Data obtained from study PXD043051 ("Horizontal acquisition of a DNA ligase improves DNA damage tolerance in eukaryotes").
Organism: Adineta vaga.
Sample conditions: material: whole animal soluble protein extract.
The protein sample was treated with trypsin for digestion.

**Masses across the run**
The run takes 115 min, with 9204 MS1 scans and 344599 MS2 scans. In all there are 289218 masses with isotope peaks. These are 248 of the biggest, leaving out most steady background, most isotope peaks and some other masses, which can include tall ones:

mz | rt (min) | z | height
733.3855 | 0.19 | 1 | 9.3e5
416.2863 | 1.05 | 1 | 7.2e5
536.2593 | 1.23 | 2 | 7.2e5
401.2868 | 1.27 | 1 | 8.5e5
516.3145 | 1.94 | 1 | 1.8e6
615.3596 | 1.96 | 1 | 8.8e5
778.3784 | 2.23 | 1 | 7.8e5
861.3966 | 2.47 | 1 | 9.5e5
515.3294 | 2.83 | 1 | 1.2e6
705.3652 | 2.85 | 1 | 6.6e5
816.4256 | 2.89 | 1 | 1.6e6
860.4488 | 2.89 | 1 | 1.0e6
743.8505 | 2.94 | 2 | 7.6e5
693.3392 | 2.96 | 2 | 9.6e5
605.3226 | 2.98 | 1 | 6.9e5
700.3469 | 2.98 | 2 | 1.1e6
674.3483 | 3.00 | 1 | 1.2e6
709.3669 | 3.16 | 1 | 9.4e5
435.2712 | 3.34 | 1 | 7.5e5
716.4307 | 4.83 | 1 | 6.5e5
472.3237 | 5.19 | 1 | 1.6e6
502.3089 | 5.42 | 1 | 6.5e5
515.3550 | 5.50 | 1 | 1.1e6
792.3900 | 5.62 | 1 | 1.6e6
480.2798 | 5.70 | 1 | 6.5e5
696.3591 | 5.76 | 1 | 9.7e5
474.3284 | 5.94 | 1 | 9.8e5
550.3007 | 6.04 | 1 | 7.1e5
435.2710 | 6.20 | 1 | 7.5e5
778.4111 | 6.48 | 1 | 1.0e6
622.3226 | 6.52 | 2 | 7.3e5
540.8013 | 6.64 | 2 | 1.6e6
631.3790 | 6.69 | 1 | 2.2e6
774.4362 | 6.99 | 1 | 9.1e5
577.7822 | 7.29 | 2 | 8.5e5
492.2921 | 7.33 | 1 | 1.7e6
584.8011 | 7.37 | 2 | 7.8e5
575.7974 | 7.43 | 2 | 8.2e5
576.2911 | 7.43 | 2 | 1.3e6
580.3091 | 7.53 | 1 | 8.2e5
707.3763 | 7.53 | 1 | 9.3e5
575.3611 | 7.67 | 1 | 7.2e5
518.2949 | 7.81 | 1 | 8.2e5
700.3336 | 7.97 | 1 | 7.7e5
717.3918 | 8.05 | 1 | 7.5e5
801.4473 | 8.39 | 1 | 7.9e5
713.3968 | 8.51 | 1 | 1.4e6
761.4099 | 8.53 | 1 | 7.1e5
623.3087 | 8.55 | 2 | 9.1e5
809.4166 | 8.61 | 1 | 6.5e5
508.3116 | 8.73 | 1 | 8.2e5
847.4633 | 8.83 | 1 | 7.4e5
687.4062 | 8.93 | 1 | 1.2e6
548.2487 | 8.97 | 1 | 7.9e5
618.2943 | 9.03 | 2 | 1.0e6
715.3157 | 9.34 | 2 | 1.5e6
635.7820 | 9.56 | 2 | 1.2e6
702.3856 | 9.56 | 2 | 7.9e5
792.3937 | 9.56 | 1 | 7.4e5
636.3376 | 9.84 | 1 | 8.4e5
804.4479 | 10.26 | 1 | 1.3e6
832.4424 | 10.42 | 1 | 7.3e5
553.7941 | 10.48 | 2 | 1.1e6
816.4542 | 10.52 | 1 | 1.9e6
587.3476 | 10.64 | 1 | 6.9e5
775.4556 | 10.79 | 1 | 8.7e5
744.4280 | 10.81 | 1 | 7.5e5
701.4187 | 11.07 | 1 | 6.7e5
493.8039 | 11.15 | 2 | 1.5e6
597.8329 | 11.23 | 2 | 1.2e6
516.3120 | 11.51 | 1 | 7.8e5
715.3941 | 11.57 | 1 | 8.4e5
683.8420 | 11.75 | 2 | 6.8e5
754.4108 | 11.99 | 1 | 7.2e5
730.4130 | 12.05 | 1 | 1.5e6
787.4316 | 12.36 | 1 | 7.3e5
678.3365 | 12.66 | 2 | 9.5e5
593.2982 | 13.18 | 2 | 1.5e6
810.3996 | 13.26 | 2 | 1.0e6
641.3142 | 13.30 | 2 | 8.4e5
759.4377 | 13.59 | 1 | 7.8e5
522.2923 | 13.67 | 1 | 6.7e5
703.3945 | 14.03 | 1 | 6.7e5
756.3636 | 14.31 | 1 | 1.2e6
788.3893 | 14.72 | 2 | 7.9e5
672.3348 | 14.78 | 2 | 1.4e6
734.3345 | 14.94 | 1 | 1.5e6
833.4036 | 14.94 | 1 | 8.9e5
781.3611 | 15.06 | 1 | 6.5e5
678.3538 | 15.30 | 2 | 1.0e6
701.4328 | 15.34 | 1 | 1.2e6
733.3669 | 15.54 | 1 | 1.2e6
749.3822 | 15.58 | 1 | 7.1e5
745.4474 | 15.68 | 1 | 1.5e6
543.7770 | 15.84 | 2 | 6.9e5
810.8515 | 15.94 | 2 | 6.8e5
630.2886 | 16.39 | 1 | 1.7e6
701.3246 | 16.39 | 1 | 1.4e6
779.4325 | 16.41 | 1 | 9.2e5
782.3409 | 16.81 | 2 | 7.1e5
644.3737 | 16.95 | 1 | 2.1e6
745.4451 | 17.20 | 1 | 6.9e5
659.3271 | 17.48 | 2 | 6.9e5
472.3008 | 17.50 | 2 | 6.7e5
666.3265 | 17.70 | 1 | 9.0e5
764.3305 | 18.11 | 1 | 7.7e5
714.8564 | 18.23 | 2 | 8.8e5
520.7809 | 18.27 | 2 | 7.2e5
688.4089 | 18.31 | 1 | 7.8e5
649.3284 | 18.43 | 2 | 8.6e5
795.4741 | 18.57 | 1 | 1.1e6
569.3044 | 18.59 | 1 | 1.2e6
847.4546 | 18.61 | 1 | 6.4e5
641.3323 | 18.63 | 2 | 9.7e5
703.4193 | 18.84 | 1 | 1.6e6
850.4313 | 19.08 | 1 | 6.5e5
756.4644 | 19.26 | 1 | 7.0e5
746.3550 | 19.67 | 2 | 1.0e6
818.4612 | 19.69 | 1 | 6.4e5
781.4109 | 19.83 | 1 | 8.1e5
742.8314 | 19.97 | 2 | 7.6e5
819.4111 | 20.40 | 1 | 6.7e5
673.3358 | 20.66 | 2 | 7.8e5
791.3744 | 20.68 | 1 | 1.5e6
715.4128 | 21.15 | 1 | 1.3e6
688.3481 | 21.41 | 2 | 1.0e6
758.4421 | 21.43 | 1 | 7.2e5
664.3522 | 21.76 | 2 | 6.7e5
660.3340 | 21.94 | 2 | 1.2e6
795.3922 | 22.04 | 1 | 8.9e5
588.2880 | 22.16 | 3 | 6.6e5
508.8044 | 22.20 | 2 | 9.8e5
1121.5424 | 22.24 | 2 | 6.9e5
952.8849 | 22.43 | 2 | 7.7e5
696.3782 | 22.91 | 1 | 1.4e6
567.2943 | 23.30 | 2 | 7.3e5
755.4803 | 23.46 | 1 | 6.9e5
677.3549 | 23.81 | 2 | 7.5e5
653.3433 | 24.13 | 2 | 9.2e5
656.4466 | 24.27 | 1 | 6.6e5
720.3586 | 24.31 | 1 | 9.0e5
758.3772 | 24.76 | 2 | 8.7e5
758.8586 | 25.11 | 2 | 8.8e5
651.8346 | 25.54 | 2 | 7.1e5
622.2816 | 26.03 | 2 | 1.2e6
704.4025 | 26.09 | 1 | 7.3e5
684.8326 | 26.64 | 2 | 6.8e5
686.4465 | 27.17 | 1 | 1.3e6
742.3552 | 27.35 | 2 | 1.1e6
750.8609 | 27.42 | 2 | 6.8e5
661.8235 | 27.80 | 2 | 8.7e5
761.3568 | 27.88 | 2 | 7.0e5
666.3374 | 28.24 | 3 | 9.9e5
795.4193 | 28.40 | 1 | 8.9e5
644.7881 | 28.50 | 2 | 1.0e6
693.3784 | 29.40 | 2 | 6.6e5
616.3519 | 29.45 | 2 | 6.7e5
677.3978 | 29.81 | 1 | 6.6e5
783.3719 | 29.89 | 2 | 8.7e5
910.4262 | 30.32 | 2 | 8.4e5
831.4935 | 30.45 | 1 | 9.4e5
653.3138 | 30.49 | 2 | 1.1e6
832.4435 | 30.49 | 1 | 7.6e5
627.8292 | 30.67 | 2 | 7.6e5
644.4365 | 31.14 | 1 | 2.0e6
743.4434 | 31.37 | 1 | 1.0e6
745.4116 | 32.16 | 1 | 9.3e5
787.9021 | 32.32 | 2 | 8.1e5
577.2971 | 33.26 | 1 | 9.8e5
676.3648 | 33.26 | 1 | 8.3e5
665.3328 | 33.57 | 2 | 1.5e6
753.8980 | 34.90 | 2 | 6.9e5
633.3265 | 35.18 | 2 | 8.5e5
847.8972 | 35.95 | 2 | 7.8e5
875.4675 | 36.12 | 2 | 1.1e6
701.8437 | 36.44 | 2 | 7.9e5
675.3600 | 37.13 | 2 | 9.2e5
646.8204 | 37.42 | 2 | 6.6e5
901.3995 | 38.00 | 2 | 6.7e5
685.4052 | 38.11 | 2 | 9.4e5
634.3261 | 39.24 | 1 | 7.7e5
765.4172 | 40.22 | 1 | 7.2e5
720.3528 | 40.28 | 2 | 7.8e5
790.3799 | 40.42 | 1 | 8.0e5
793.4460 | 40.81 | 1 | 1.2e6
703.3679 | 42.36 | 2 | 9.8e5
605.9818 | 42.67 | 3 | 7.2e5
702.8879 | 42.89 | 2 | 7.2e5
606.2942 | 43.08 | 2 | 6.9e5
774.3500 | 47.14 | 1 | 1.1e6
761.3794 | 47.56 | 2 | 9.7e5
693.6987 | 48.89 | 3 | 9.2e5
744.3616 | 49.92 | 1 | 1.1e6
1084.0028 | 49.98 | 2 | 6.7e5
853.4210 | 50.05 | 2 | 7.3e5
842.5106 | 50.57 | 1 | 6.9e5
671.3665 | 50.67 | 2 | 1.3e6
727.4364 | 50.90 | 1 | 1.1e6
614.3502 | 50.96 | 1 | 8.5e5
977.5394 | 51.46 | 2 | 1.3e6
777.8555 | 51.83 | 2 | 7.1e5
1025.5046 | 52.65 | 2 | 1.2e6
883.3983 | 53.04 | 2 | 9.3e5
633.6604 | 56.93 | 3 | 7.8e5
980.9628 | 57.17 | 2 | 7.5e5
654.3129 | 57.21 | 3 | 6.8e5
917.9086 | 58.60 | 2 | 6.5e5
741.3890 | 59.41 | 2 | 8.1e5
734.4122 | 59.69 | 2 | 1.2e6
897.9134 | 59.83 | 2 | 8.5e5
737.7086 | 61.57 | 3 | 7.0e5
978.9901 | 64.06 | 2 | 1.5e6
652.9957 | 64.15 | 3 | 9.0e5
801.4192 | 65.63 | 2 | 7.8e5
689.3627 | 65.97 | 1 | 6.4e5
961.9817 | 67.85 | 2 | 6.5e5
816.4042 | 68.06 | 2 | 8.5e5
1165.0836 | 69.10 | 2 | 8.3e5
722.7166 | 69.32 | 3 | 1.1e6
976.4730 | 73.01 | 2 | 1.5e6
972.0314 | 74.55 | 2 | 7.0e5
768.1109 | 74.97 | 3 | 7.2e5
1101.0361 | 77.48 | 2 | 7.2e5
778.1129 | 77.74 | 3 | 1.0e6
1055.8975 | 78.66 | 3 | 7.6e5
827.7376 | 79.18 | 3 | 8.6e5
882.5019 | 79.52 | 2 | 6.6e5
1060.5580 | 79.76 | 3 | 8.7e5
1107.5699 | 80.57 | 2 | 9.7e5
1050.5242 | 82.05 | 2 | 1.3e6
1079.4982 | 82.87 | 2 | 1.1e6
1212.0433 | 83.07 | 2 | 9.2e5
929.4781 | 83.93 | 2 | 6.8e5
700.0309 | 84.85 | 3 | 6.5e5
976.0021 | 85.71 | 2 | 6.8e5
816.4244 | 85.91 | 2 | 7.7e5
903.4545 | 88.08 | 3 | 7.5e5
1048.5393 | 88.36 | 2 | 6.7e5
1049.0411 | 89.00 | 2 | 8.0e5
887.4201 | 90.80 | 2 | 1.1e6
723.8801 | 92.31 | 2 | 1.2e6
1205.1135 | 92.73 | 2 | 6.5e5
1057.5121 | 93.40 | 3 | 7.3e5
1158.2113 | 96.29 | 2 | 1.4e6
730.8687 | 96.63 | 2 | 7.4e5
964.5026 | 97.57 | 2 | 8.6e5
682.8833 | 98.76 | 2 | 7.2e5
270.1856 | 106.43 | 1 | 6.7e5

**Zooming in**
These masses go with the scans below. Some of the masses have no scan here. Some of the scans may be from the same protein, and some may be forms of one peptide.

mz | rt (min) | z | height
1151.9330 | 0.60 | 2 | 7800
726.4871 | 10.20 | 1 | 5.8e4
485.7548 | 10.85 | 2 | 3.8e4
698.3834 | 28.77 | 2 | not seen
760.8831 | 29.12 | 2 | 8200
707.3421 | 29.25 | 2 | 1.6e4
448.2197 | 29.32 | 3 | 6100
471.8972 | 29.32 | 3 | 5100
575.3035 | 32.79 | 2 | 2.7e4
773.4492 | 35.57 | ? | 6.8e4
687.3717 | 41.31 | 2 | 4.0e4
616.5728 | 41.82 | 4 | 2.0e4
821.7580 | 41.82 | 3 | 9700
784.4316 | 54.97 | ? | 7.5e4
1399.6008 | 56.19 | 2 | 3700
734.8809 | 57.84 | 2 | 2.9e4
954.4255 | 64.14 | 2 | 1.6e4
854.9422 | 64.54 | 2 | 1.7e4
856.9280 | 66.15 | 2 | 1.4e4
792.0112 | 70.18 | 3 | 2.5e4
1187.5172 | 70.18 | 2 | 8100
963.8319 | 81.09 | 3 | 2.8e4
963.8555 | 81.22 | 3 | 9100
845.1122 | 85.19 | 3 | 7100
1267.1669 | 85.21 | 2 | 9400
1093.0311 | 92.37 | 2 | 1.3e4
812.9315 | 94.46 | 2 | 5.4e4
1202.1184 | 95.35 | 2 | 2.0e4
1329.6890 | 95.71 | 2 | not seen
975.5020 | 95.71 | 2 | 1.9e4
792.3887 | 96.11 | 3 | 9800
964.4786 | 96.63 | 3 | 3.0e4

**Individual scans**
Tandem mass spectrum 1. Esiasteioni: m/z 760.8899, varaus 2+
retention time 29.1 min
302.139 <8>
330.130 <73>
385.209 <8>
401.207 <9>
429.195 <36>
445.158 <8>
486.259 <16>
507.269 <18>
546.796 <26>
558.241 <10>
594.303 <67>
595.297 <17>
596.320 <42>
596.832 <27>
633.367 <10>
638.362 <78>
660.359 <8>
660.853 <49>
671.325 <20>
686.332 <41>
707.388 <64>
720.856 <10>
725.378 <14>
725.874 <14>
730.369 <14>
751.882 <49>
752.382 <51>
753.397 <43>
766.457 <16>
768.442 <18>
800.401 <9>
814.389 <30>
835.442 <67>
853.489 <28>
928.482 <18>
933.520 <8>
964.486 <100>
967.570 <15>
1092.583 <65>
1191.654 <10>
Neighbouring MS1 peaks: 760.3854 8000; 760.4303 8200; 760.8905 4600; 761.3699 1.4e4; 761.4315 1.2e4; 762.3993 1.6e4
Leading candidate: AEEVKEQLSGFQR (firm, 99%)
Fragment assignments:
* 964.486 = y8
* 330.130 = b3
* 594.303 = y5
* 835.442 = y7
* 1092.583 = y9
* 707.388 = y6
* 752.382 = prec-17^2
* 751.882 = prec-18^2
* 660.853 = y11^2
* 596.320 = y10^2
* 686.332 = b6
* 429.195 = b4
* 814.389 = b7
* 546.796 = y9^2
* 507.269 = y4
* 486.259 = internal-EEVK
* 725.874 = y12^2 13C
* 725.378 = y12^2
* 1191.654 = y10
* 401.207 = a4
* 302.139 = a3

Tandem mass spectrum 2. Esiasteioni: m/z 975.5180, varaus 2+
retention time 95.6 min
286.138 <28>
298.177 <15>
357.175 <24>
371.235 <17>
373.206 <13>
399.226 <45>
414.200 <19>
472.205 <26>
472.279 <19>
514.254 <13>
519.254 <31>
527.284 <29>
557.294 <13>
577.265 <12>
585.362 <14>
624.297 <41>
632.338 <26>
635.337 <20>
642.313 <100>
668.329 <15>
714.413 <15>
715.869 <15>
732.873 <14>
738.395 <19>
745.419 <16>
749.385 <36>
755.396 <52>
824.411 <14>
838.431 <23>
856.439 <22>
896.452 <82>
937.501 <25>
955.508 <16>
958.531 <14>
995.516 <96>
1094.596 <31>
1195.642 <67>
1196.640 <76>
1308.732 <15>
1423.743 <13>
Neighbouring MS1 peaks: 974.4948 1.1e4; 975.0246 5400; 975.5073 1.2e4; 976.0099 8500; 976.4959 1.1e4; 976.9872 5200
Leading candidate: GLDIQDITVVFNYDLPK (tentative, 50%); else GIDIQDITVVFNYDLPK (tentative, 50%)
Fragment assignments (top candidate):
* 642.313 = b6
* 995.516 = y8
* 896.452 = y7
* 1196.640 = y10 13C
* 1195.642 = y10
* 755.396 = b7
* 399.226 = b4
* 624.297 = b6-18
* 749.385 = y6
* 1094.596 = y9
* 527.284 = b5
* 286.138 = b3
* 472.205 = internal-DIQD
* 937.501 = b9-18
* 357.175 = internal-DIQ
* 838.431 = b8-18
* 856.439 = b8
* 635.337 = y5
* 472.279 = y4
* 955.508 = b9
* 1308.732 = y11
* 1423.743 = y12

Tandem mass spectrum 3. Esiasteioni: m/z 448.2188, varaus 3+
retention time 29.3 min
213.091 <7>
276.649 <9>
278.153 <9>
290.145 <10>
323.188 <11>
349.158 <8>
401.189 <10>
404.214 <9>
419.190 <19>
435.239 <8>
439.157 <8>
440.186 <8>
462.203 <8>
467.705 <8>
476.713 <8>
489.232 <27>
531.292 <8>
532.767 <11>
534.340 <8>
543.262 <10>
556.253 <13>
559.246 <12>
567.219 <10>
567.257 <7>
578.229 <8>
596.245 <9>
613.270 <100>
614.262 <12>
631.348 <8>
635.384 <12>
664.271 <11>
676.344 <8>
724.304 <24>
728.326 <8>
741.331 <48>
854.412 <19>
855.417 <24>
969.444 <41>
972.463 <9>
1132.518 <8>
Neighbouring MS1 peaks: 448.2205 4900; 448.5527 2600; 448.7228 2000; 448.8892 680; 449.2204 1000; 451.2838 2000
Leading candidate: PLYDLQGHEDR (firm, 99%)
Fragment assignments:
* 613.270 = y5
* 741.331 = y6
* 969.444 = y8
* 489.232 = b4
* 724.304 = y6-17
* 419.190 = y3
* 854.412 = y7
* 556.253 = y4
* 290.145 = y2
* 596.245 = y5-17
* 439.157 = internal-GHED
* 476.713 = y8-17^2
* 1132.518 = y9

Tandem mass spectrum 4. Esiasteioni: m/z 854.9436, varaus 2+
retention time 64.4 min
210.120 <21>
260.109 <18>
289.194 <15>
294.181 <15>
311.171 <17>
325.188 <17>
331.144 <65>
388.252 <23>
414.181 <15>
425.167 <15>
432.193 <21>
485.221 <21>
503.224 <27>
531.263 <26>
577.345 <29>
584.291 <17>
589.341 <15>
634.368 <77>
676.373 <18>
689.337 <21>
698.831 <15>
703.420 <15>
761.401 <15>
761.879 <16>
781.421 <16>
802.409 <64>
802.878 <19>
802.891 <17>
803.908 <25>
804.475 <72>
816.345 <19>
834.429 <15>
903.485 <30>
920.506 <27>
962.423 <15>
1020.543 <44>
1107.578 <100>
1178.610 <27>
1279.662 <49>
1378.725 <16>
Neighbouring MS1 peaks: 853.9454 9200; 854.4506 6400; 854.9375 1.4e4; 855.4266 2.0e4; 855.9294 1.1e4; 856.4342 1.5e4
Leading candidate: VAC(cam)VTASTDGIGFAIAR (firm, 99%)
Fragment assignments:
* 1107.578 = y11
* 634.368 = y6
* 804.475 = y8
* 331.144 = b3
* 1279.662 = y13
* 1020.543 = y10
* 577.345 = y5
* 1178.610 = y12
* 531.263 = b5
* 689.337 = b7
* 432.193 = internal-AC(cam)VT
* 584.291 = b6-18
* 1378.725 = y14
* 962.423 = b10

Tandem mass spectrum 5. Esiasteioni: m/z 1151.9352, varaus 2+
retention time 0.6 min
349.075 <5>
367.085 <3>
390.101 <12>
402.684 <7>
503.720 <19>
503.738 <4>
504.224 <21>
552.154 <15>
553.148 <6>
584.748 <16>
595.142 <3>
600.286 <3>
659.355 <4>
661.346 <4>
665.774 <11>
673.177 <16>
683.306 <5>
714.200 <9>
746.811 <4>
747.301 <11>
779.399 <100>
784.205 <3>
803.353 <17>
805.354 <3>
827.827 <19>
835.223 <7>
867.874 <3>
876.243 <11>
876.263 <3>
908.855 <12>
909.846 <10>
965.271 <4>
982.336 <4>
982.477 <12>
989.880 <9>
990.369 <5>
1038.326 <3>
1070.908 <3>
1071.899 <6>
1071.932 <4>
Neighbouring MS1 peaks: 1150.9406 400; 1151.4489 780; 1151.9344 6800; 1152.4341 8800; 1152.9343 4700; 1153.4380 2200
Leading candidate: unidentified

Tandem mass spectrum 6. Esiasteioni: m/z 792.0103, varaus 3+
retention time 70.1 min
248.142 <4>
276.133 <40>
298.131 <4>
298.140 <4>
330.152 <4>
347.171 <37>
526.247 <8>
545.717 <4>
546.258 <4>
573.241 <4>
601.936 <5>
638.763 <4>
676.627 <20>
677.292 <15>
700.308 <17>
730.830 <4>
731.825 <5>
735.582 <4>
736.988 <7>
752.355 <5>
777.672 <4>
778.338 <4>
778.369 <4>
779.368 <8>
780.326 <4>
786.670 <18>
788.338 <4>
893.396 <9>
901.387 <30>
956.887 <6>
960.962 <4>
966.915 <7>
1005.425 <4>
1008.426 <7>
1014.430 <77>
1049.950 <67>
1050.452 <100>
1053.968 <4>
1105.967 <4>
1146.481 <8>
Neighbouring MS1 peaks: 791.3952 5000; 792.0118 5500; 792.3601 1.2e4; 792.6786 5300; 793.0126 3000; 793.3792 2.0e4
Leading candidate: FQAPEPEDALMHDDWVSAC(cam)R (firm, 99%)
Fragment assignments:
* 1050.452 = y18^2 13C
* 1014.430 = y17^2
* 1049.950 = y18^2
* 276.133 = b2
* 347.171 = b3
* 901.387 = y15^2
* 676.627 = y17^3
* 700.308 = y18^3
* 893.396 = y7
* 526.247 = internal-PEDAL
* 1008.426 = y8
* 956.887 = y16-18^2
* 788.338 = y13^2
* 730.830 = y12^2
* 778.369 = y6
* 298.140 = internal-APE
* 248.142 = a2
* 1005.425 = y17-18^2
* 573.241 = y9^2
* 638.763 = y10^2

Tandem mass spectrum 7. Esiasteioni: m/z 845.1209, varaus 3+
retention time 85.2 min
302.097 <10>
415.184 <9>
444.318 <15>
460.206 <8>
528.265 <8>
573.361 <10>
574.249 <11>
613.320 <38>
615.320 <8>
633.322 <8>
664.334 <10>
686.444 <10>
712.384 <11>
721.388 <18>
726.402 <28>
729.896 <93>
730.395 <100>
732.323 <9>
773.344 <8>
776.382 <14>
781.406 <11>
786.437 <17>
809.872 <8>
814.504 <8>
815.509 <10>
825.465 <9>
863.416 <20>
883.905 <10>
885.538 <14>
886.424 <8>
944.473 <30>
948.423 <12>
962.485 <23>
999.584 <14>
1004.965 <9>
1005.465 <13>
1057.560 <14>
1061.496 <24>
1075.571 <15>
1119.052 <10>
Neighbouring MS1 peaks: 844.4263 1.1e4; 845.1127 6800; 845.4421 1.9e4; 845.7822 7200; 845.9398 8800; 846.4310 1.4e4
Leading candidate: YSVPDSTLVIPSSSTNAQLEAILK (good, 90%)
Fragment assignments:
* 730.395 = y14^2 13C
* 729.896 = y14^2
* 613.320 = internal-PDSTLV
* 944.473 = b9-18
* 962.485 = b9
* 863.416 = b8
* 721.388 = y14-17^2
* 786.437 = y15^2
* 444.318 = y4
* 1075.571 = b10
* 1057.560 = b10-18
* 885.538 = y8
* 999.584 = y9
* 574.249 = internal-PSSSTN
* 686.444 = y6
* 573.361 = y5
* 732.323 = b7-18
* 814.504 = y7
* 460.206 = internal-PSSST

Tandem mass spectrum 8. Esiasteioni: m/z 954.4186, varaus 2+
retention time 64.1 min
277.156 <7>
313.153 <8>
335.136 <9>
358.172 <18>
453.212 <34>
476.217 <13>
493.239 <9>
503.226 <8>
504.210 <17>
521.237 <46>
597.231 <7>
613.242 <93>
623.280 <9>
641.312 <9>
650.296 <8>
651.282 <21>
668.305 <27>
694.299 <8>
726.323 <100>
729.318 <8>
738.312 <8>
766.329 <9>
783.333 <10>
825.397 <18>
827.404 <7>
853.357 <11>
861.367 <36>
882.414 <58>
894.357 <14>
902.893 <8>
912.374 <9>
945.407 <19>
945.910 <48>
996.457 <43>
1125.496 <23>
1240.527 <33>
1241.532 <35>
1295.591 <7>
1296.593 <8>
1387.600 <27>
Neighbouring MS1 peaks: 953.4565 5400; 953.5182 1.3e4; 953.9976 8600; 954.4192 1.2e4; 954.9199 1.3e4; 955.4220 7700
Leading candidate: no reliable match

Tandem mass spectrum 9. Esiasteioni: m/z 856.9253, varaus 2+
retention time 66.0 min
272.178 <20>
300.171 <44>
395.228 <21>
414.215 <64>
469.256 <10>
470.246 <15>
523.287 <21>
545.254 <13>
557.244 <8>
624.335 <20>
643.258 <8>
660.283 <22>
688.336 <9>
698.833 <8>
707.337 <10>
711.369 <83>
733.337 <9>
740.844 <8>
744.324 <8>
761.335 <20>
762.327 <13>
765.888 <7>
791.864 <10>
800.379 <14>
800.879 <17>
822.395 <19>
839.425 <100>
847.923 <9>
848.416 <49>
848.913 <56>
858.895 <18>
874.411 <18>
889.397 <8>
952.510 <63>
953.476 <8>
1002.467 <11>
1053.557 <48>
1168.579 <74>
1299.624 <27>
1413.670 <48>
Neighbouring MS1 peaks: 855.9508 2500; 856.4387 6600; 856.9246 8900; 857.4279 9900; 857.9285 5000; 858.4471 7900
Leading candidate: LWNMDTLQSTQTFK (fair, 65%); else LWNMDTIQSTQTFK (speculative, 35%)
Fragment assignments (top candidate):
* 839.425 = y7
* 711.369 = y6
* 1168.579 = y10
* 414.215 = b3
* 952.510 = y8
* 848.913 = prec-17^2 13C
* 848.416 = prec-17^2
* 1413.670 = y12
* 1053.557 = y9
* 300.171 = b2
* 1299.624 = y11
* 660.283 = b5
* 523.287 = y4
* 395.228 = y3
* 624.335 = y5
* 761.335 = b6
* 272.178 = a2
* 822.395 = y7-17
* 874.411 = b7
* 800.879 = y13^2 13C
* 800.379 = y13^2
* 545.254 = b4
* 1002.467 = b8
* 791.864 = y13-17^2
* 707.337 = y12^2
* 847.923 = prec-18^2
* 733.337 = a6
* 643.258 = b5-17
* 698.833 = y12-17^2

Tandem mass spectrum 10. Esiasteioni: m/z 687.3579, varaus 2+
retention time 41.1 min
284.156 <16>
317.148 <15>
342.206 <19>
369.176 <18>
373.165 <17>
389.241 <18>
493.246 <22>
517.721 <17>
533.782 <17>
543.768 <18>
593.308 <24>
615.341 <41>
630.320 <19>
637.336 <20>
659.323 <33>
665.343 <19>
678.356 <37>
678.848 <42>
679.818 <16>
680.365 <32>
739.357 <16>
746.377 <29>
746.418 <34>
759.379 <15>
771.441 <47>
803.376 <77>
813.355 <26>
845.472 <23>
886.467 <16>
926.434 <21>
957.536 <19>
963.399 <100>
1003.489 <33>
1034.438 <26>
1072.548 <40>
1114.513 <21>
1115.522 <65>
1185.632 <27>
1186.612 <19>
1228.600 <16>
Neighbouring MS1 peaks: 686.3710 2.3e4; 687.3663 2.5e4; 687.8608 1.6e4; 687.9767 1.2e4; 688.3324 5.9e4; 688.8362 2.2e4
Leading candidate: TSLWDRPEELK (firm, 98%)
Fragment assignments:
* 771.441 = y6
* 678.848 = prec-17^2
* 615.341 = y5
* 1072.548 = y8
* 678.356 = prec-18^2
* 1185.632 = y9
* 493.246 = b8^2
* 1114.513 = b9
* 389.241 = y3
* 886.467 = y7
* 284.156 = b3-18
* 759.379 = b6

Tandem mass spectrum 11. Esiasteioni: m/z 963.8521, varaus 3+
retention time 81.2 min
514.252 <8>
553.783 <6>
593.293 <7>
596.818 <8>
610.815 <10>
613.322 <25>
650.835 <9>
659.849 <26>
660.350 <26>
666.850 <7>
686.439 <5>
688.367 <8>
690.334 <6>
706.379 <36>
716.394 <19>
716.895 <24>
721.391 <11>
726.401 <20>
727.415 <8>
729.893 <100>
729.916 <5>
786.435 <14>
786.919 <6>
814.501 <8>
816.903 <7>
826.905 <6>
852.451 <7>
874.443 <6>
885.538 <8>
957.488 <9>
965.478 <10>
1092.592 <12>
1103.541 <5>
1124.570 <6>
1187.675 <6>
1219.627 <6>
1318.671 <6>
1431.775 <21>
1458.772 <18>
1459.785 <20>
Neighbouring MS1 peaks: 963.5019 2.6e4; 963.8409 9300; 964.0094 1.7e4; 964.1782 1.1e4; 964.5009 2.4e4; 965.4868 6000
Relative to scan 7, the neutral mass is about 356.19 Da heavier. Shared peaks include that scan's y6, y7, y8, y14^2 and y15^2. Moved by the same mass: scan 7's b8 to 1219.627 (b11 here), b9 to 1318.671 (b12 here), b10 to 1431.775 (b13 here).
Leading candidate: LDKYSVPDSTLVIPSSSTNAQLEAILK (good, 90%)
Fragment assignments:
* 729.893 = y14^2
* 706.379 = b6
* 660.350 = b12^2 13C
* 659.849 = b12^2
* 613.322 = internal-PDSTLV
* 716.895 = b13^2 13C
* 1431.775 = b13
* 1459.785 = y14 13C
* 716.394 = b13^2
* 1458.772 = y14
* 786.435 = y15^2
* 1092.592 = y21^2
* 721.391 = y14-17^2
* 650.835 = b12-18^2
* 688.367 = b6-18
* 885.538 = y8
* 514.252 = internal-PDSTL
* 814.501 = y7
* 1318.671 = b12
* 1219.627 = b11
* 1187.675 = y11
* 686.439 = y6

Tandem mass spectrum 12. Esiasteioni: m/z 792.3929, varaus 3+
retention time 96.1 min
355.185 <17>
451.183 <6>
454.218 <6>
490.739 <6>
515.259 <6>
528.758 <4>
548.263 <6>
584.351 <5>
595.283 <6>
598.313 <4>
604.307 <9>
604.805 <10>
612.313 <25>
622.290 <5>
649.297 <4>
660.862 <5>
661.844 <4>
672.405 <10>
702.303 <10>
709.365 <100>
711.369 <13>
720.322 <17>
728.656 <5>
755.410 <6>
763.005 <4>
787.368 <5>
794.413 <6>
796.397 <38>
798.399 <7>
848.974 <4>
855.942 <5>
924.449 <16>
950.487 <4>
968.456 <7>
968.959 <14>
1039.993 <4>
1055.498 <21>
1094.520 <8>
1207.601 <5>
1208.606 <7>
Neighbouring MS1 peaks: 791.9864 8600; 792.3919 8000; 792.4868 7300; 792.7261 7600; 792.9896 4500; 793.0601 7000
Leading candidate: unidentified

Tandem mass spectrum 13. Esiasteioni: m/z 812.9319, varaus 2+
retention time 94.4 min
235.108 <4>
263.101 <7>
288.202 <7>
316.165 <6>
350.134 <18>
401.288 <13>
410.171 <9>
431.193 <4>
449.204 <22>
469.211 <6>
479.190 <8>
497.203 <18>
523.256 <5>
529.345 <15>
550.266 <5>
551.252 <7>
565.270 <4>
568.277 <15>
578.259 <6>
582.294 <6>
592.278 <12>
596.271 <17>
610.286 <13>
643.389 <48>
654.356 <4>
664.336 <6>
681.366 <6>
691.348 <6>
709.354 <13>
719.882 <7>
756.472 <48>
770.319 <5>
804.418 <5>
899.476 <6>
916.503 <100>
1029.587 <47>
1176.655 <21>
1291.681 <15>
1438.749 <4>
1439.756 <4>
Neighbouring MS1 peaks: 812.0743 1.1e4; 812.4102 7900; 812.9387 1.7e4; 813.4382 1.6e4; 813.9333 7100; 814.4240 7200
Leading candidate: VSFDFLC(cam)LNQLIR (firm, 99%)
Fragment assignments:
* 916.503 = y7
* 756.472 = y6
* 643.389 = y5
* 1029.587 = y8
* 449.204 = b4
* 1176.655 = y9
* 497.203 = internal-SFDF
* 350.134 = internal-SFD
* 596.271 = b5
* 1291.681 = y10
* 529.345 = y4
* 568.277 = a5
* 401.288 = y3
* 709.354 = b6
* 410.171 = internal-FDF
* 288.202 = y2
* 719.882 = y11^2
* 263.101 = internal-FD
* 691.348 = b6-18
* 578.259 = b5-18
* 316.165 = b3-18
* 899.476 = y7-17
* 523.256 = internal-FDFL
* 804.418 = prec-17^2
* 431.193 = b4-18
* 1439.756 = y11 13C
* 235.108 = internal-SF
* 1438.749 = y11

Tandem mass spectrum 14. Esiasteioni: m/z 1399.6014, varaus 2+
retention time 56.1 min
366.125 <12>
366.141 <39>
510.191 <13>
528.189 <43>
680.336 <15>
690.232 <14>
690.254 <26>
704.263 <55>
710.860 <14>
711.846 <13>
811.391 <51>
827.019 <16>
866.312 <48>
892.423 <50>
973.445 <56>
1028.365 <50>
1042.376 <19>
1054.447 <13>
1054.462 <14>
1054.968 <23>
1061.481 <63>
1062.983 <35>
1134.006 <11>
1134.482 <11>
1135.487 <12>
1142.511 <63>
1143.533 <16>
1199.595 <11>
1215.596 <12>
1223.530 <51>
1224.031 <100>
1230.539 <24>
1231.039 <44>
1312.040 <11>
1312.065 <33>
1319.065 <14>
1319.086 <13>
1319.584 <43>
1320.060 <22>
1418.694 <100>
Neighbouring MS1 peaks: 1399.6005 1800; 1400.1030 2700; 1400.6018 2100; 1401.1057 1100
Leading candidate: no reliable match

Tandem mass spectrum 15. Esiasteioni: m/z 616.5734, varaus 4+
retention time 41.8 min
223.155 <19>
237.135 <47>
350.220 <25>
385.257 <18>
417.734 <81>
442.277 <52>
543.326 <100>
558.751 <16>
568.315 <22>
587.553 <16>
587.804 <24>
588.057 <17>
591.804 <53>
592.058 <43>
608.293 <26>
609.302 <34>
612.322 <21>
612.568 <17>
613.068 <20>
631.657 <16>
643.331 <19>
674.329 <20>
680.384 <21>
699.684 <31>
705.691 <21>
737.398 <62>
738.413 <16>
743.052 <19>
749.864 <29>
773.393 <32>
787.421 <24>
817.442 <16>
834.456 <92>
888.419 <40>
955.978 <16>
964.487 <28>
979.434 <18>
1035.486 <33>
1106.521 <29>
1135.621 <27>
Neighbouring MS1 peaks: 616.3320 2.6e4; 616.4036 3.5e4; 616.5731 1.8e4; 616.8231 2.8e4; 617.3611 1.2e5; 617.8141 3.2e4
Leading candidate: VHLWNNQGEHITSLPGHTGPIR (firm, 99%)
Fragment assignments:
* 543.326 = y5
* 834.456 = y8
* 417.734 = y8^2
* 737.398 = y7
* 591.804 = y21^4
* 442.277 = y4
* 237.135 = b2
* 592.058 = y21^4 13C
* 749.864 = b13-18^2
* 964.487 = y18^2
* 1135.621 = y11
* 608.293 = b10^2
* 350.220 = b3
* 568.315 = y11^2
* 680.384 = y6
* 612.322 = prec-17^4
* 743.052 = y20^3
* 643.331 = y18^3
* 385.257 = y3
* 612.568 = prec-17^4 13C
* 955.978 = y18-17^2
* 817.442 = y8-17

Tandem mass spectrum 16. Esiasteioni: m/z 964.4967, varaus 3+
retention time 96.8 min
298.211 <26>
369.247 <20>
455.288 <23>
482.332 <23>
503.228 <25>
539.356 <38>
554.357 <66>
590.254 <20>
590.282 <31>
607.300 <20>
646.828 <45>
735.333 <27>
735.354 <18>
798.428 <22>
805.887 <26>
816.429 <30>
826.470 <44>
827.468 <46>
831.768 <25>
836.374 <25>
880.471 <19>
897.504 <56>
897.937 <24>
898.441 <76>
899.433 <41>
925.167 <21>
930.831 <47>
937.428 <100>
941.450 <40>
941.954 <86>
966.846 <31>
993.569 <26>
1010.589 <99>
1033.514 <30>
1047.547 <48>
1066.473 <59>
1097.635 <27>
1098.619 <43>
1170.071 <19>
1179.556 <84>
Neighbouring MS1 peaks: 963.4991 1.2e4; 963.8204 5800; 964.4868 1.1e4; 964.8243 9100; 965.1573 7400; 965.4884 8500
Leading candidate: unassigned

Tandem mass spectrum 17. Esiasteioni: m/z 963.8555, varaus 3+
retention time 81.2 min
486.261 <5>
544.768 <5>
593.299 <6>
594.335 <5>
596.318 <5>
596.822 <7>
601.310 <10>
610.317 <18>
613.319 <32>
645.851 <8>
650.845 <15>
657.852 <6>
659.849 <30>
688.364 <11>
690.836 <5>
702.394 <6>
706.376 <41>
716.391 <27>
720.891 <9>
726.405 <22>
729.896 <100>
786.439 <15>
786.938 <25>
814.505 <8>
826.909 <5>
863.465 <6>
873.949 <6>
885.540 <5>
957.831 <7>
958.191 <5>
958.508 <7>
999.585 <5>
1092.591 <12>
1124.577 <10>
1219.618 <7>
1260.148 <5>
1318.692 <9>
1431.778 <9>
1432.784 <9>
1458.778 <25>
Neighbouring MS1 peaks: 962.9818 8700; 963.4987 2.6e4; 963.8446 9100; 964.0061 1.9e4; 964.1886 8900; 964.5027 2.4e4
Same precursor as scan 11 and at about the same time. Shared peaks include that scan's b13, b13^2, y7, y8, y14, y14^2, y15^2 and y21^2.
Leading candidate: LDKYSVPDSTLVIPSSSTNAQLEAILK (good, 90%)
Fragment assignments:
* 729.896 = y14^2
* 706.376 = b6
* 613.319 = internal-PDSTLV
* 659.849 = b12^2
* 716.391 = b13^2
* 786.938 = y15^2 13C
* 1458.778 = y14
* 610.317 = b11^2
* 650.845 = b12-18^2
* 786.439 = y15^2
* 1092.591 = y21^2
* 688.364 = b6-18
* 601.310 = b11-18^2
* 1432.784 = b13 13C
* 1431.778 = b13
* 1318.692 = b12
* 720.891 = y14-18^2
* 814.505 = y7
* 1219.618 = b11
* 885.540 = y8
* 999.585 = y9
* 544.768 = b10-18^2
* 958.191 = prec-17^3
* 594.335 = y11^2

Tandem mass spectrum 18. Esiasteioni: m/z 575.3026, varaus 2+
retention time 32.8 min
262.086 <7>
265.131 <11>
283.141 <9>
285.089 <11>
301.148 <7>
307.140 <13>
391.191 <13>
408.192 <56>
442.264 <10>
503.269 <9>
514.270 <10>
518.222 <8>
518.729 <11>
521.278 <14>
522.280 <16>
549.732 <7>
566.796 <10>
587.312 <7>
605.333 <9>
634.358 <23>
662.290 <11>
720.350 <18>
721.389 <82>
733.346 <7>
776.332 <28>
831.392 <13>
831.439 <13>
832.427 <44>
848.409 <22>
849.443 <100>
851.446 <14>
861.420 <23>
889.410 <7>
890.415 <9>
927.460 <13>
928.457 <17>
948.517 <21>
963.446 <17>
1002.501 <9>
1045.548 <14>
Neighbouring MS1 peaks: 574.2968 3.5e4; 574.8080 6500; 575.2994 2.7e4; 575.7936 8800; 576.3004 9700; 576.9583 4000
Leading candidate: NSVQSLITC(cam)K (firm, 99%)
Fragment assignments:
* 849.443 = y7
* 721.389 = y6
* 408.192 = y3
* 832.427 = y7-17
* 634.358 = y5
* 948.517 = y8
* 521.278 = y4
* 831.439 = y7-18
* 307.140 = y2
* 442.264 = internal-QSLI
* 566.796 = prec-17^2
* 283.141 = b3-18
* 503.269 = y4-18
* 301.148 = b3
* 262.086 = internal-TC(cam)

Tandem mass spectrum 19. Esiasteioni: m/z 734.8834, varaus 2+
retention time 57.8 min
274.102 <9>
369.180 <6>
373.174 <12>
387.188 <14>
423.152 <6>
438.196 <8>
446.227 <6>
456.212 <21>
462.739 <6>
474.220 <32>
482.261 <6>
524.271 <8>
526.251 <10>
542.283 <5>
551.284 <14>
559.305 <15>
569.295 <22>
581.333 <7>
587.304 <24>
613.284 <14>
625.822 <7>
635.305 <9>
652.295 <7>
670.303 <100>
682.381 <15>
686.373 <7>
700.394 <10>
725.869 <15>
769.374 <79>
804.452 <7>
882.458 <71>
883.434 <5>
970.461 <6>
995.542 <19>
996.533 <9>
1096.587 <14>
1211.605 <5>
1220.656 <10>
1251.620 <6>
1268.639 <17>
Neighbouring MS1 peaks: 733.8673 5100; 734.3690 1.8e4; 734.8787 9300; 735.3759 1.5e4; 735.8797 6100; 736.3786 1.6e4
Leading candidate: SLGDTILVGSYDTK (firm, 99%)
Fragment assignments:
* 670.303 = y6
* 769.374 = y7
* 882.458 = y8
* 474.220 = b5
* 587.304 = b6
* 569.295 = b6-18
* 456.212 = b5-18
* 995.542 = y9
* 1268.639 = y12
* 725.869 = prec-18^2
* 559.305 = a6
* 682.381 = b7-18
* 1096.587 = y10
* 613.284 = y5
* 387.188 = internal-LGDT
* 373.174 = b4
* 526.251 = y4
* 700.394 = b7
* 274.102 = internal-GDT
* 625.822 = y12-18^2
* 652.295 = y6-18
* 423.152 = internal-GSYD
* 446.227 = a5
* 1251.620 = y12-17

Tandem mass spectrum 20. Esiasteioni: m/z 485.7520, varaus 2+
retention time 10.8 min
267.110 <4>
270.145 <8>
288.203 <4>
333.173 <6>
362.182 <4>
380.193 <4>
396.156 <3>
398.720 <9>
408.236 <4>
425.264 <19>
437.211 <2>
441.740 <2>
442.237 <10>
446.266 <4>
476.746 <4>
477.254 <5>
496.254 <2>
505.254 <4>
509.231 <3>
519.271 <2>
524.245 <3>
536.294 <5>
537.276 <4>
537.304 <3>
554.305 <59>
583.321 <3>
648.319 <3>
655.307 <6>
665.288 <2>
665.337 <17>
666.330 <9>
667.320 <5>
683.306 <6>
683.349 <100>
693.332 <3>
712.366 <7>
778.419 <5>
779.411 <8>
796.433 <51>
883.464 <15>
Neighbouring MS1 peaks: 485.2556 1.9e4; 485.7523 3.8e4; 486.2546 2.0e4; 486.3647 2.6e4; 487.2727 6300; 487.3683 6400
Leading candidate: SSLEEHIR (firm, 99%)
Fragment assignments:
* 683.349 = y5
* 554.305 = y4
* 796.433 = y6
* 425.264 = y3
* 665.337 = y5-18
* 883.464 = y7
* 442.237 = y7^2
* 398.720 = y6^2
* 666.330 = y5-17
* 779.411 = y6-17
* 270.145 = b3-18
* 333.173 = y5-18^2
* 683.306 = b6
* 655.307 = a6
* 536.294 = y4-18
* 778.419 = y6-18
* 476.746 = prec-18^2
* 408.236 = y3-17
* 288.203 = y2
* 380.193 = internal-EHI
* 537.276 = y4-17
* 362.182 = internal-EHI-18
* 267.110 = internal-EH
* 396.156 = internal-EEH
* 665.288 = b6-18

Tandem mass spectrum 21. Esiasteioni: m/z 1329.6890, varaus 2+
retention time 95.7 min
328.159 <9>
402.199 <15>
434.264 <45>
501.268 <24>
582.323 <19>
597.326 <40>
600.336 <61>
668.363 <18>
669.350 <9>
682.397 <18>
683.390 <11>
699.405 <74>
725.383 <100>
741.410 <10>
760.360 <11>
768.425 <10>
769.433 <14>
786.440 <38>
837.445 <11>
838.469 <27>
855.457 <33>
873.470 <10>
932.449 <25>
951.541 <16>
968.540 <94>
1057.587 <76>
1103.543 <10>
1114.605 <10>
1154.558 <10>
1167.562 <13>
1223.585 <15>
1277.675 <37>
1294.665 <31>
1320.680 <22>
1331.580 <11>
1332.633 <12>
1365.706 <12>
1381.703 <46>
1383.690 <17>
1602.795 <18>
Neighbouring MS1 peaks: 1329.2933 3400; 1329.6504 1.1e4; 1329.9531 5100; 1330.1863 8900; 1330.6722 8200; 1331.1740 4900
Leading candidate: NSSIVVVSSIAGYTPMDLIGAYSVSK (good, 90%)
Fragment assignments:
* 968.540 = b10-18
* 1057.587 = b11
* 699.405 = b7
* 600.336 = b6
* 1381.703 = y13
* 786.440 = b8
* 1277.675 = b13
* 855.457 = b9-18
* 501.268 = b5
* 1320.680 = prec-18^2
* 582.323 = b6-18
* 402.199 = b4
* 768.425 = b8-18
* 1114.605 = b12
* 873.470 = b9

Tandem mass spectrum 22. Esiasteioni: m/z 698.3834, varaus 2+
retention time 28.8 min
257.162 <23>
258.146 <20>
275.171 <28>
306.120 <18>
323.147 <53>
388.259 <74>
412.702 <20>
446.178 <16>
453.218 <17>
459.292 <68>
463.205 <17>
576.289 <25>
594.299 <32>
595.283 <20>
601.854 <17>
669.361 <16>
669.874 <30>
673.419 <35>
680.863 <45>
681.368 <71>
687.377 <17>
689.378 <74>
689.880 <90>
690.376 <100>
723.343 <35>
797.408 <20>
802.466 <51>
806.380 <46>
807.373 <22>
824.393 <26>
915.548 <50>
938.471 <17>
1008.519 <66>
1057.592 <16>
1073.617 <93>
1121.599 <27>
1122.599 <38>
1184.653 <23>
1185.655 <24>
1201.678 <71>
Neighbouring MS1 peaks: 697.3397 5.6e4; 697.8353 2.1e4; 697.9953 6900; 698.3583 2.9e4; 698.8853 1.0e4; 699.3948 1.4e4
Leading candidate: GHQGTIETLALQK (firm, 99%)
Fragment assignments:
* 690.376 = prec-17^2 13C
* 1073.617 = y10
* 689.880 = prec-17^2
* 388.259 = y3
* 689.378 = prec-18^2
* 1201.678 = y11
* 459.292 = y4
* 1008.519 = b10
* 323.147 = b3
* 802.466 = y7
* 915.548 = y8
* 806.380 = b8-18
* 1122.599 = b11 13C
* 673.419 = y6
* 723.343 = b7
* 594.299 = b6
* 669.874 = y12^2
* 275.171 = y2
* 1121.599 = b11
* 824.393 = b8
* 576.289 = b6-18
* 1185.655 = y11-17 13C
* 257.162 = y2-18
* 1184.653 = y11-17
* 807.373 = b8-17
* 412.702 = b8^2
* 258.146 = y2-17
* 306.120 = b3-17
* 463.205 = b5-18

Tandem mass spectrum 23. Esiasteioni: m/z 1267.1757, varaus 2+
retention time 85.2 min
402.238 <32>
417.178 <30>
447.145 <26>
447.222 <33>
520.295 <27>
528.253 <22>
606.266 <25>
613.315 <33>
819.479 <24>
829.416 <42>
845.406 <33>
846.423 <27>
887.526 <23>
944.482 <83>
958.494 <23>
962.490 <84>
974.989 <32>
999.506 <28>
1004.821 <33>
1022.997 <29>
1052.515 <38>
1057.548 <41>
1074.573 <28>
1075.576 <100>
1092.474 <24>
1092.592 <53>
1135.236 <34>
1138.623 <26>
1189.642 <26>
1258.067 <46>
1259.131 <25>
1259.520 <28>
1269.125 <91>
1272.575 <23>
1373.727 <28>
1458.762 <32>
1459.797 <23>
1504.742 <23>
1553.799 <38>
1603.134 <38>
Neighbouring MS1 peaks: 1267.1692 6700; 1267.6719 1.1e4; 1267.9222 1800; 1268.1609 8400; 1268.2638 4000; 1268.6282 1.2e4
Compared with scan 11, the neutral mass is about 356.20 Da lighter. Recurring here: that scan's y14 and y21^2. Moved by the same mass: scan 11's b12 to 962.490 (b9 here), b13 to 1075.576 (b10 here).
Leading candidate: YSVPDSTLVIPSSSTNAQLEAILK (tentative, 60%)
Fragment assignments:
* 1075.576 = b10
* 962.490 = b9
* 944.482 = b9-18
* 1092.592 = y21^2
* 1057.548 = b10-18
* 447.222 = b4
* 613.315 = internal-PDSTLV
* 845.406 = b8-18
* 1458.762 = y14

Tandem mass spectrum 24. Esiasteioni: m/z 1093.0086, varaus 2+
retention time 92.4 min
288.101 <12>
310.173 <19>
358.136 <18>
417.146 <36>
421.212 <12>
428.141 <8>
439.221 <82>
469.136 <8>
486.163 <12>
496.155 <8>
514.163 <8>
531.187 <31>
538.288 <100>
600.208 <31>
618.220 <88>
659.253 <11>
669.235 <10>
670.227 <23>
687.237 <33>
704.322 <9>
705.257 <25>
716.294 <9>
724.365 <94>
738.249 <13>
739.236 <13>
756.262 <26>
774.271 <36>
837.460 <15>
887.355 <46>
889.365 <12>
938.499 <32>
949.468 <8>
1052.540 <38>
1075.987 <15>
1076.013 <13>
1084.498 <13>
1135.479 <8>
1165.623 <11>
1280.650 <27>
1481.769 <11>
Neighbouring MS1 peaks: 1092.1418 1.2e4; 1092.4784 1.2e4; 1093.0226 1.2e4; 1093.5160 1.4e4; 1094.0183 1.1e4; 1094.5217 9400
Leading candidate: (ac)-MNENSSSIDLNTLWVEYK (firm, 99%)
Fragment assignments:
* 538.288 = y4
* 724.365 = y5
* 618.220 = b5
* 439.221 = y3
* 887.355 = b8-18
* 1052.540 = y8
* 774.271 = b7-18
* 417.146 = b3
* 687.237 = b6-18
* 938.499 = y7
* 600.208 = b5-18
* 531.187 = b4
* 1280.650 = y10
* 705.257 = b6
* 310.173 = y2
* 358.136 = internal-NEN
* 837.460 = y6
* 1084.498 = prec-17^2
* 288.101 = b2
* 421.212 = y3-18
* 1165.623 = y9
* 514.163 = b4-17
* 949.468 = y16^2

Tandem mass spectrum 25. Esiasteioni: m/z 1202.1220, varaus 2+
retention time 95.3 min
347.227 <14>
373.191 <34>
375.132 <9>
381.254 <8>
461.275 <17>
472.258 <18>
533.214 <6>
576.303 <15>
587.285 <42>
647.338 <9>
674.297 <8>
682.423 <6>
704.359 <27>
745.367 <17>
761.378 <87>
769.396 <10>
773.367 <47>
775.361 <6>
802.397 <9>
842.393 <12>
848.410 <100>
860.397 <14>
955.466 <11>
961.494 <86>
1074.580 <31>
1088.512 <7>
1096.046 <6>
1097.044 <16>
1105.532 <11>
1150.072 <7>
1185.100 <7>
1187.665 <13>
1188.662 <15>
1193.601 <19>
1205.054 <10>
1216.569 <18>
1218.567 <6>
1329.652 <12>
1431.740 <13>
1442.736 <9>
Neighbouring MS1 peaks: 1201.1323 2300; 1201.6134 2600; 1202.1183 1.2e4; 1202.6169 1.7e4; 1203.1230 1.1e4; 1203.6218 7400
Leading candidate: no peptide assigned

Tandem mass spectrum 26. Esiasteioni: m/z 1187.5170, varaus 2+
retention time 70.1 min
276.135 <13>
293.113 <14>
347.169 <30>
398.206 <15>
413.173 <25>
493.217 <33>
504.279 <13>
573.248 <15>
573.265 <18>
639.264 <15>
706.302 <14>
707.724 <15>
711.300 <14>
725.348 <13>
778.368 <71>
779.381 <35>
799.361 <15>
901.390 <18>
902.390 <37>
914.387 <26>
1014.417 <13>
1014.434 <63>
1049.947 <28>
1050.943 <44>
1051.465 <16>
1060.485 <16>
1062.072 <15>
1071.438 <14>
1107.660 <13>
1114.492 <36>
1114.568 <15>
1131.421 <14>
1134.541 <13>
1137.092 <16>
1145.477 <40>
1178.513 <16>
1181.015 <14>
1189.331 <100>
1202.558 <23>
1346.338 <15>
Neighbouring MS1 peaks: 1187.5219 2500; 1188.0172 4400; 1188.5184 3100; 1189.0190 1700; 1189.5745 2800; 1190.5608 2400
Same neutral mass as scan 6, in a different charge state and at about the same time. Recurring here: scan 6's b2, b3, y6, y15^2, y17^2 and y18^2.
Leading candidate: FQAPEPEDALMHDDWVSAC(cam)R (good, 90%)
Fragment assignments:
* 778.368 = y6
* 1014.434 = y17^2
* 1145.477 = y9
* 493.217 = y4
* 347.169 = b3
* 1049.947 = y18^2
* 914.387 = b8
* 901.390 = y15^2
* 573.265 = b5
* 1178.513 = prec-18^2
* 799.361 = b7
* 639.264 = internal-PEPEDA
* 276.135 = b2

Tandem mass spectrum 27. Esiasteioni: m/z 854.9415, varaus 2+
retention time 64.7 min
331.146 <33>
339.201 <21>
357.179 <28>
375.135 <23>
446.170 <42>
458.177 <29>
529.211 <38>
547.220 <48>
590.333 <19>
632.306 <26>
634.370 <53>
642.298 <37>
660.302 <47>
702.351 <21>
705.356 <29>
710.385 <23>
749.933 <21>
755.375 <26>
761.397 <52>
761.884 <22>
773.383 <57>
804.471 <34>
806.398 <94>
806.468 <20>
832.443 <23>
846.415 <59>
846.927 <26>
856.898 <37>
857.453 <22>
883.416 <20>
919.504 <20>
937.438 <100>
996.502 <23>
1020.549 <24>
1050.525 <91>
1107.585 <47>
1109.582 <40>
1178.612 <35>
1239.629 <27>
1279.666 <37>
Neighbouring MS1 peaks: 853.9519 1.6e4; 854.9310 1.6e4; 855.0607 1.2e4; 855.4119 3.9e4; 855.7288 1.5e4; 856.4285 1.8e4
The same precursor as scan 4 and at about the same time. The peaks in common include that scan's b3, y6, y8, y10, y11, y12 and y13.
Leading candidate: VAC(cam)VTASTDGIGFAIAR (firm, 99%)
Fragment assignments:
* 634.370 = y6
* 1107.585 = y11
* 1279.666 = y13
* 1178.612 = y12
* 804.471 = y8
* 331.146 = b3
* 1020.549 = y10
* 919.504 = y9
Apparently also in the isolation window: AMGADTIIMTDISQSR, charge 2, m/z 855.41; its peaks: b5 446.170, b6 547.220, b7 660.302, y6 705.356, b8 773.383, y7 806.398, y8 937.438, y9 1050.525

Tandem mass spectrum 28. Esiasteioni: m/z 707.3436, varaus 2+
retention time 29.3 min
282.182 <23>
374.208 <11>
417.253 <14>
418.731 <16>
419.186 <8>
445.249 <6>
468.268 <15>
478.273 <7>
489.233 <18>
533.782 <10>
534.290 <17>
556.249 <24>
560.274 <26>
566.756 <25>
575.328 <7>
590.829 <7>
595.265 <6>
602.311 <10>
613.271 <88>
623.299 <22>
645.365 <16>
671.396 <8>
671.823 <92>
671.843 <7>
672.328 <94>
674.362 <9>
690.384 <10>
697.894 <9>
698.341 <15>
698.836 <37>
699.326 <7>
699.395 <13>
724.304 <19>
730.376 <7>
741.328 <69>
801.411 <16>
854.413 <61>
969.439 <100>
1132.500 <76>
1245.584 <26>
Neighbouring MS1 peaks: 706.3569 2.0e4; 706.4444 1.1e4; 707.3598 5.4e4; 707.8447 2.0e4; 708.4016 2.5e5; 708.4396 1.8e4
Compared with scan 3, the neutral mass is about 71.04 Da heavier. Shared peaks include scan 3's y3, y4, y5, y6, y7, y8 and y9. Moved by the same mass: that scan's b4 to 560.274 (b5 here).
Leading candidate: APLYDLQGHEDR (firm, 99%)
Fragment assignments:
* 969.439 = y8
* 672.328 = y11^2 13C
* 671.823 = y11^2
* 613.271 = y5
* 1132.500 = y9
* 741.328 = y6
* 854.413 = y7
* 698.836 = prec-17^2
* 560.274 = b5
* 1245.584 = y10
* 566.756 = y9^2
* 556.249 = y4
* 282.182 = b3
* 623.299 = y10^2
* 724.304 = y6-17
* 489.233 = internal-PLYD
* 801.411 = b7
* 698.341 = prec-18^2
* 417.253 = a4
* 374.208 = internal-PLY
* 419.186 = y3
* 730.376 = internal-PLYDLQ
* 445.249 = b4
* 595.265 = y5-18

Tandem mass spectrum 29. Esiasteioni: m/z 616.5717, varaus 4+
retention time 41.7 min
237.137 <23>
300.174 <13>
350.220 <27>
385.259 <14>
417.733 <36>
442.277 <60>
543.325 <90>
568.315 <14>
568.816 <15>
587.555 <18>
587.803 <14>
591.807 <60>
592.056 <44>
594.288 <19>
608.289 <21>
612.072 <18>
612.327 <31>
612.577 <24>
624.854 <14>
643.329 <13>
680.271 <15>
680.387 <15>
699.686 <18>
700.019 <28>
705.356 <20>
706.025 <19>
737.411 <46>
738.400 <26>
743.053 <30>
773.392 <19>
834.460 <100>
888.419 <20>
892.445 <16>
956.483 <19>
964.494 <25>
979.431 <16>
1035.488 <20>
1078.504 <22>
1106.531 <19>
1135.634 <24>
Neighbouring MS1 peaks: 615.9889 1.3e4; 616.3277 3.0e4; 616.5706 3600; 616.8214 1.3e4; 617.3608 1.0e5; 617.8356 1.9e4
Same precursor as scan 15 and at about the same time. The peaks in common include scan 15's y8, y8^2, y11, y11^2, y18^2, y18^3, y20^3 and y21^4.
Leading candidate: VHLWNNQGEHITSLPGHTGPIR (firm, 99%)
Fragment assignments:
* 834.460 = y8
* 543.325 = y5
* 442.277 = y4
* 591.807 = y21^4
* 737.411 = y7
* 592.056 = y21^4 13C
* 417.733 = y8^2
* 612.327 = prec-18^4 13C
* 743.053 = y20^3
* 350.220 = b3
* 964.494 = y18^2
* 612.577 = prec-18^4 13C2
* 1135.634 = y11
* 237.137 = b2
* 1078.504 = b9
* 608.289 = b10^2
* 705.356 = y19^3
* 612.072 = prec-18^4
* 892.445 = b7
* 680.387 = y6
* 568.816 = y11^2 13C
* 568.315 = y11^2
* 385.259 = y3
* 624.854 = y12^2
* 300.174 = internal-LW
* 643.329 = y18^3

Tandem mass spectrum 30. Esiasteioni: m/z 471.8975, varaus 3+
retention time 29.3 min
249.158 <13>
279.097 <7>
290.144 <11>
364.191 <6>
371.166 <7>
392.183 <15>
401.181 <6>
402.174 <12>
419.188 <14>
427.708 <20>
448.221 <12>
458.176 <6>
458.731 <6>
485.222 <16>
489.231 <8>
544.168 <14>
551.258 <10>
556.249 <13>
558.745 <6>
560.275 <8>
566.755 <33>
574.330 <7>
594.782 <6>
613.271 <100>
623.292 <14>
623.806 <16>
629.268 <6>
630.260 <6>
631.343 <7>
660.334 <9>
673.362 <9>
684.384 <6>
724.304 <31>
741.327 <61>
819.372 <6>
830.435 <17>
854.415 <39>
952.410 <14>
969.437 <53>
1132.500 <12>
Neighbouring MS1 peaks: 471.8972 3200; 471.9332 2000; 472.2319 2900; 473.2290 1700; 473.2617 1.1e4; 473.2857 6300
Same neutral mass as scan 28, at another charge and at about the same time. Recurring here: that scan's y4, y5, y6, y7, y8, y9, y9^2 and y10^2.
Leading candidate: APLYDLQGHEDR (firm, 99%)
Fragment assignments:
* 613.271 = y5
* 741.327 = y6
* 969.437 = y8
* 854.415 = y7
* 566.755 = y9^2
* 724.304 = y6-17
* 427.708 = y7^2
* 485.222 = y8^2
* 392.183 = internal-LYD
* 952.410 = y8-17
* 419.188 = y3
* 623.292 = y10^2
* 556.249 = y4
* 1132.500 = y9
* 290.144 = y2
* 673.362 = b6
* 489.231 = internal-PLYD
* 560.275 = b5
* 279.097 = internal-YD
* 371.166 = y6^2
* 401.181 = y3-18

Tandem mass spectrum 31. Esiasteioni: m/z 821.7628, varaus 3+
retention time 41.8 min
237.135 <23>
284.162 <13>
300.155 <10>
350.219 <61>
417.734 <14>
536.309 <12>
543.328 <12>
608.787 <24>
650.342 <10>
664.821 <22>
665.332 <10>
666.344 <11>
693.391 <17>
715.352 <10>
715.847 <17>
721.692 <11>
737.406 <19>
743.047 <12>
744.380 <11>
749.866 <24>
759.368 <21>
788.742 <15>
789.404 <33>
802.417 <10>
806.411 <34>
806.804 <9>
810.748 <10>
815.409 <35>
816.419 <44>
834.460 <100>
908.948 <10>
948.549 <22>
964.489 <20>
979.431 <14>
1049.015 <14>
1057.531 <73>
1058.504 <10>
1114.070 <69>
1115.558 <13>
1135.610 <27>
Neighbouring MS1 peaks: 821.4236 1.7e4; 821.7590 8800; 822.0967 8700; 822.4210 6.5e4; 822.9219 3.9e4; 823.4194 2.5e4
Same neutral mass as scan 15, at another charge and at about the same time. Shared peaks include scan 15's b3, y5, y7, y8, y8^2, y11, y18^2 and y20^3.
Leading candidate: VHLWNNQGEHITSLPGHTGPIR (good, 90%)
Fragment assignments:
* 834.460 = y8
* 1057.531 = y19^2
* 1114.070 = y20^2
* 350.219 = b3
* 815.409 = b14^2
* 806.411 = b14-18^2
* 1135.610 = y11
* 749.866 = b13-18^2
* 237.135 = b2
* 664.821 = b11^2
* 964.489 = y18^2
* 737.406 = y7
* 715.847 = b12^2 13C
* 693.391 = y13^2
* 788.742 = y21^3
* 1049.015 = y19-17^2
* 417.734 = y8^2
* 743.047 = y20^3
* 543.328 = y5
* 715.352 = b12^2
* 650.342 = b5

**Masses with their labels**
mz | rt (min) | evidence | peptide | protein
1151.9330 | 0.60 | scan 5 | unknown | -
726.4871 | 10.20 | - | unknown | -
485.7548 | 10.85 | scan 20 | SSLEEHIR | Ribosome biogenesis protein WDR12 homolog (A0A815WZ54)
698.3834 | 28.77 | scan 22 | GHQGTIETLALQK | a variant or close relative of Ribosome biogenesis protein WDR12 homolog (A0A815WZ54)
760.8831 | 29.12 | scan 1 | AEEVKEQLSGFQR | Transcription elongation regulator 1 (A0A814T7Q7)
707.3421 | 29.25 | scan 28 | APLYDLQGHEDR | Ribosome biogenesis protein WDR12 homolog (A0A815WZ54)
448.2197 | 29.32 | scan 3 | PLYDLQGHEDR | Ribosome biogenesis protein WDR12 homolog (A0A815WZ54)
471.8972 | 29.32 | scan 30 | APLYDLQGHEDR | Ribosome biogenesis protein WDR12 homolog (A0A815WZ54)
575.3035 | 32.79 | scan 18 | NSVQSLITC(cam)K | Ribosome biogenesis protein WDR12 homolog (A0A815WZ54)
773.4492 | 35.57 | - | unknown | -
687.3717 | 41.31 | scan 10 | TSLWDRPEELK | Transcription elongation regulator 1 (A0A814T7Q7)
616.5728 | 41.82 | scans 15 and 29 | VHLWNNQGEHITSLPGHTGPIR | Ribosome biogenesis protein WDR12 homolog (A0A815WZ54)
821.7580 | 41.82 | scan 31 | VHLWNNQGEHITSLPGHTGPIR | Ribosome biogenesis protein WDR12 homolog (A0A815WZ54)
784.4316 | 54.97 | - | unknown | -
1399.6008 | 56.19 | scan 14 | unknown | -
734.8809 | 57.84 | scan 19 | SLGDTILVGSYDTK | a variant or close relative of Ribosome biogenesis protein WDR12 homolog (A0A815WZ54)
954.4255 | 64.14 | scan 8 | unknown | -
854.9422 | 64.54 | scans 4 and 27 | VAC(cam)VTASTDGIGFAIAR | Dehydrogenase/reductase SDR family member 4 (A0A813QCG2)
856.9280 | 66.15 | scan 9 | LWNMDTLQSTQTFK (I or L uncertain) | Ribosome biogenesis protein WDR12 homolog (A0A815WZ54)
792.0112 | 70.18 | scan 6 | FQAPEPEDALMHDDWVSAC(cam)R | Ribosome biogenesis protein WDR12 homolog (A0A815WZ54)
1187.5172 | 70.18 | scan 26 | FQAPEPEDALMHDDWVSAC(cam)R | Ribosome biogenesis protein WDR12 homolog (A0A815WZ54)
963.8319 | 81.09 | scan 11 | LDKYSVPDSTLVIPSSSTNAQLEAILK | Ribosome biogenesis protein WDR12 homolog (A0A815WZ54)
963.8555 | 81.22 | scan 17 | LDKYSVPDSTLVIPSSSTNAQLEAILK | Ribosome biogenesis protein WDR12 homolog (A0A815WZ54)
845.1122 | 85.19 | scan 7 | YSVPDSTLVIPSSSTNAQLEAILK | Ribosome biogenesis protein WDR12 homolog (A0A815WZ54)
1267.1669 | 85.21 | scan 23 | YSVPDSTLVIPSSSTNAQLEAILK (uncertain) | Ribosome biogenesis protein WDR12 homolog (A0A815WZ54), if the peptide is right
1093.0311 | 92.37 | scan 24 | (ac)-MNENSSSIDLNTLWVEYK | Transcription elongation regulator 1 (A0A814T7Q7)
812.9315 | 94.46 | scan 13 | VSFDFLC(cam)LNQLIR | Ribosome biogenesis protein WDR12 homolog (A0A815WZ54)
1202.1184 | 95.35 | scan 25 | unknown | -
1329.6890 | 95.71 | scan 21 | NSSIVVVSSIAGYTPMDLIGAYSVSK | Dehydrogenase/reductase SDR family member 4 (A0A813QCG2)
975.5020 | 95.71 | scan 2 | GLDIQDITVVFNYDLPK (I or L uncertain) | RNA helicase (A0A814UQX1)
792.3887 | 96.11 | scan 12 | unknown | -
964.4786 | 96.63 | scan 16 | unknown | -

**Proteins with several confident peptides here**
- Scans 1, 10 and 24: 3 peptides of Transcription elongation regulator 1 (QVE165_LOCUS23381, A0A814T7Q7, Adineta steineri). These scans cover residues 1-18, 344-354 and 688-700 of its 911 residues.
- Scans 3, 6, 7, 9, 11, 13, 15, 17, 18, 19, 20, 22, 26, 28, 29, 30 and 31: 12 peptides of Ribosome biogenesis protein WDR12 homolog (EDS130_LOCUS45917, A0A815WZ54, Adineta ricciae) or of its close relatives. Scan 23 may belong here too.
- Scans 4, 21 and 27: 2 peptides of Dehydrogenase/reductase SDR family member 4 (XAT740_LOCUS1146, A0A813QCG2, Adineta ricciae). These scans cover residues 10-26 and 137-162 of its 257 residues.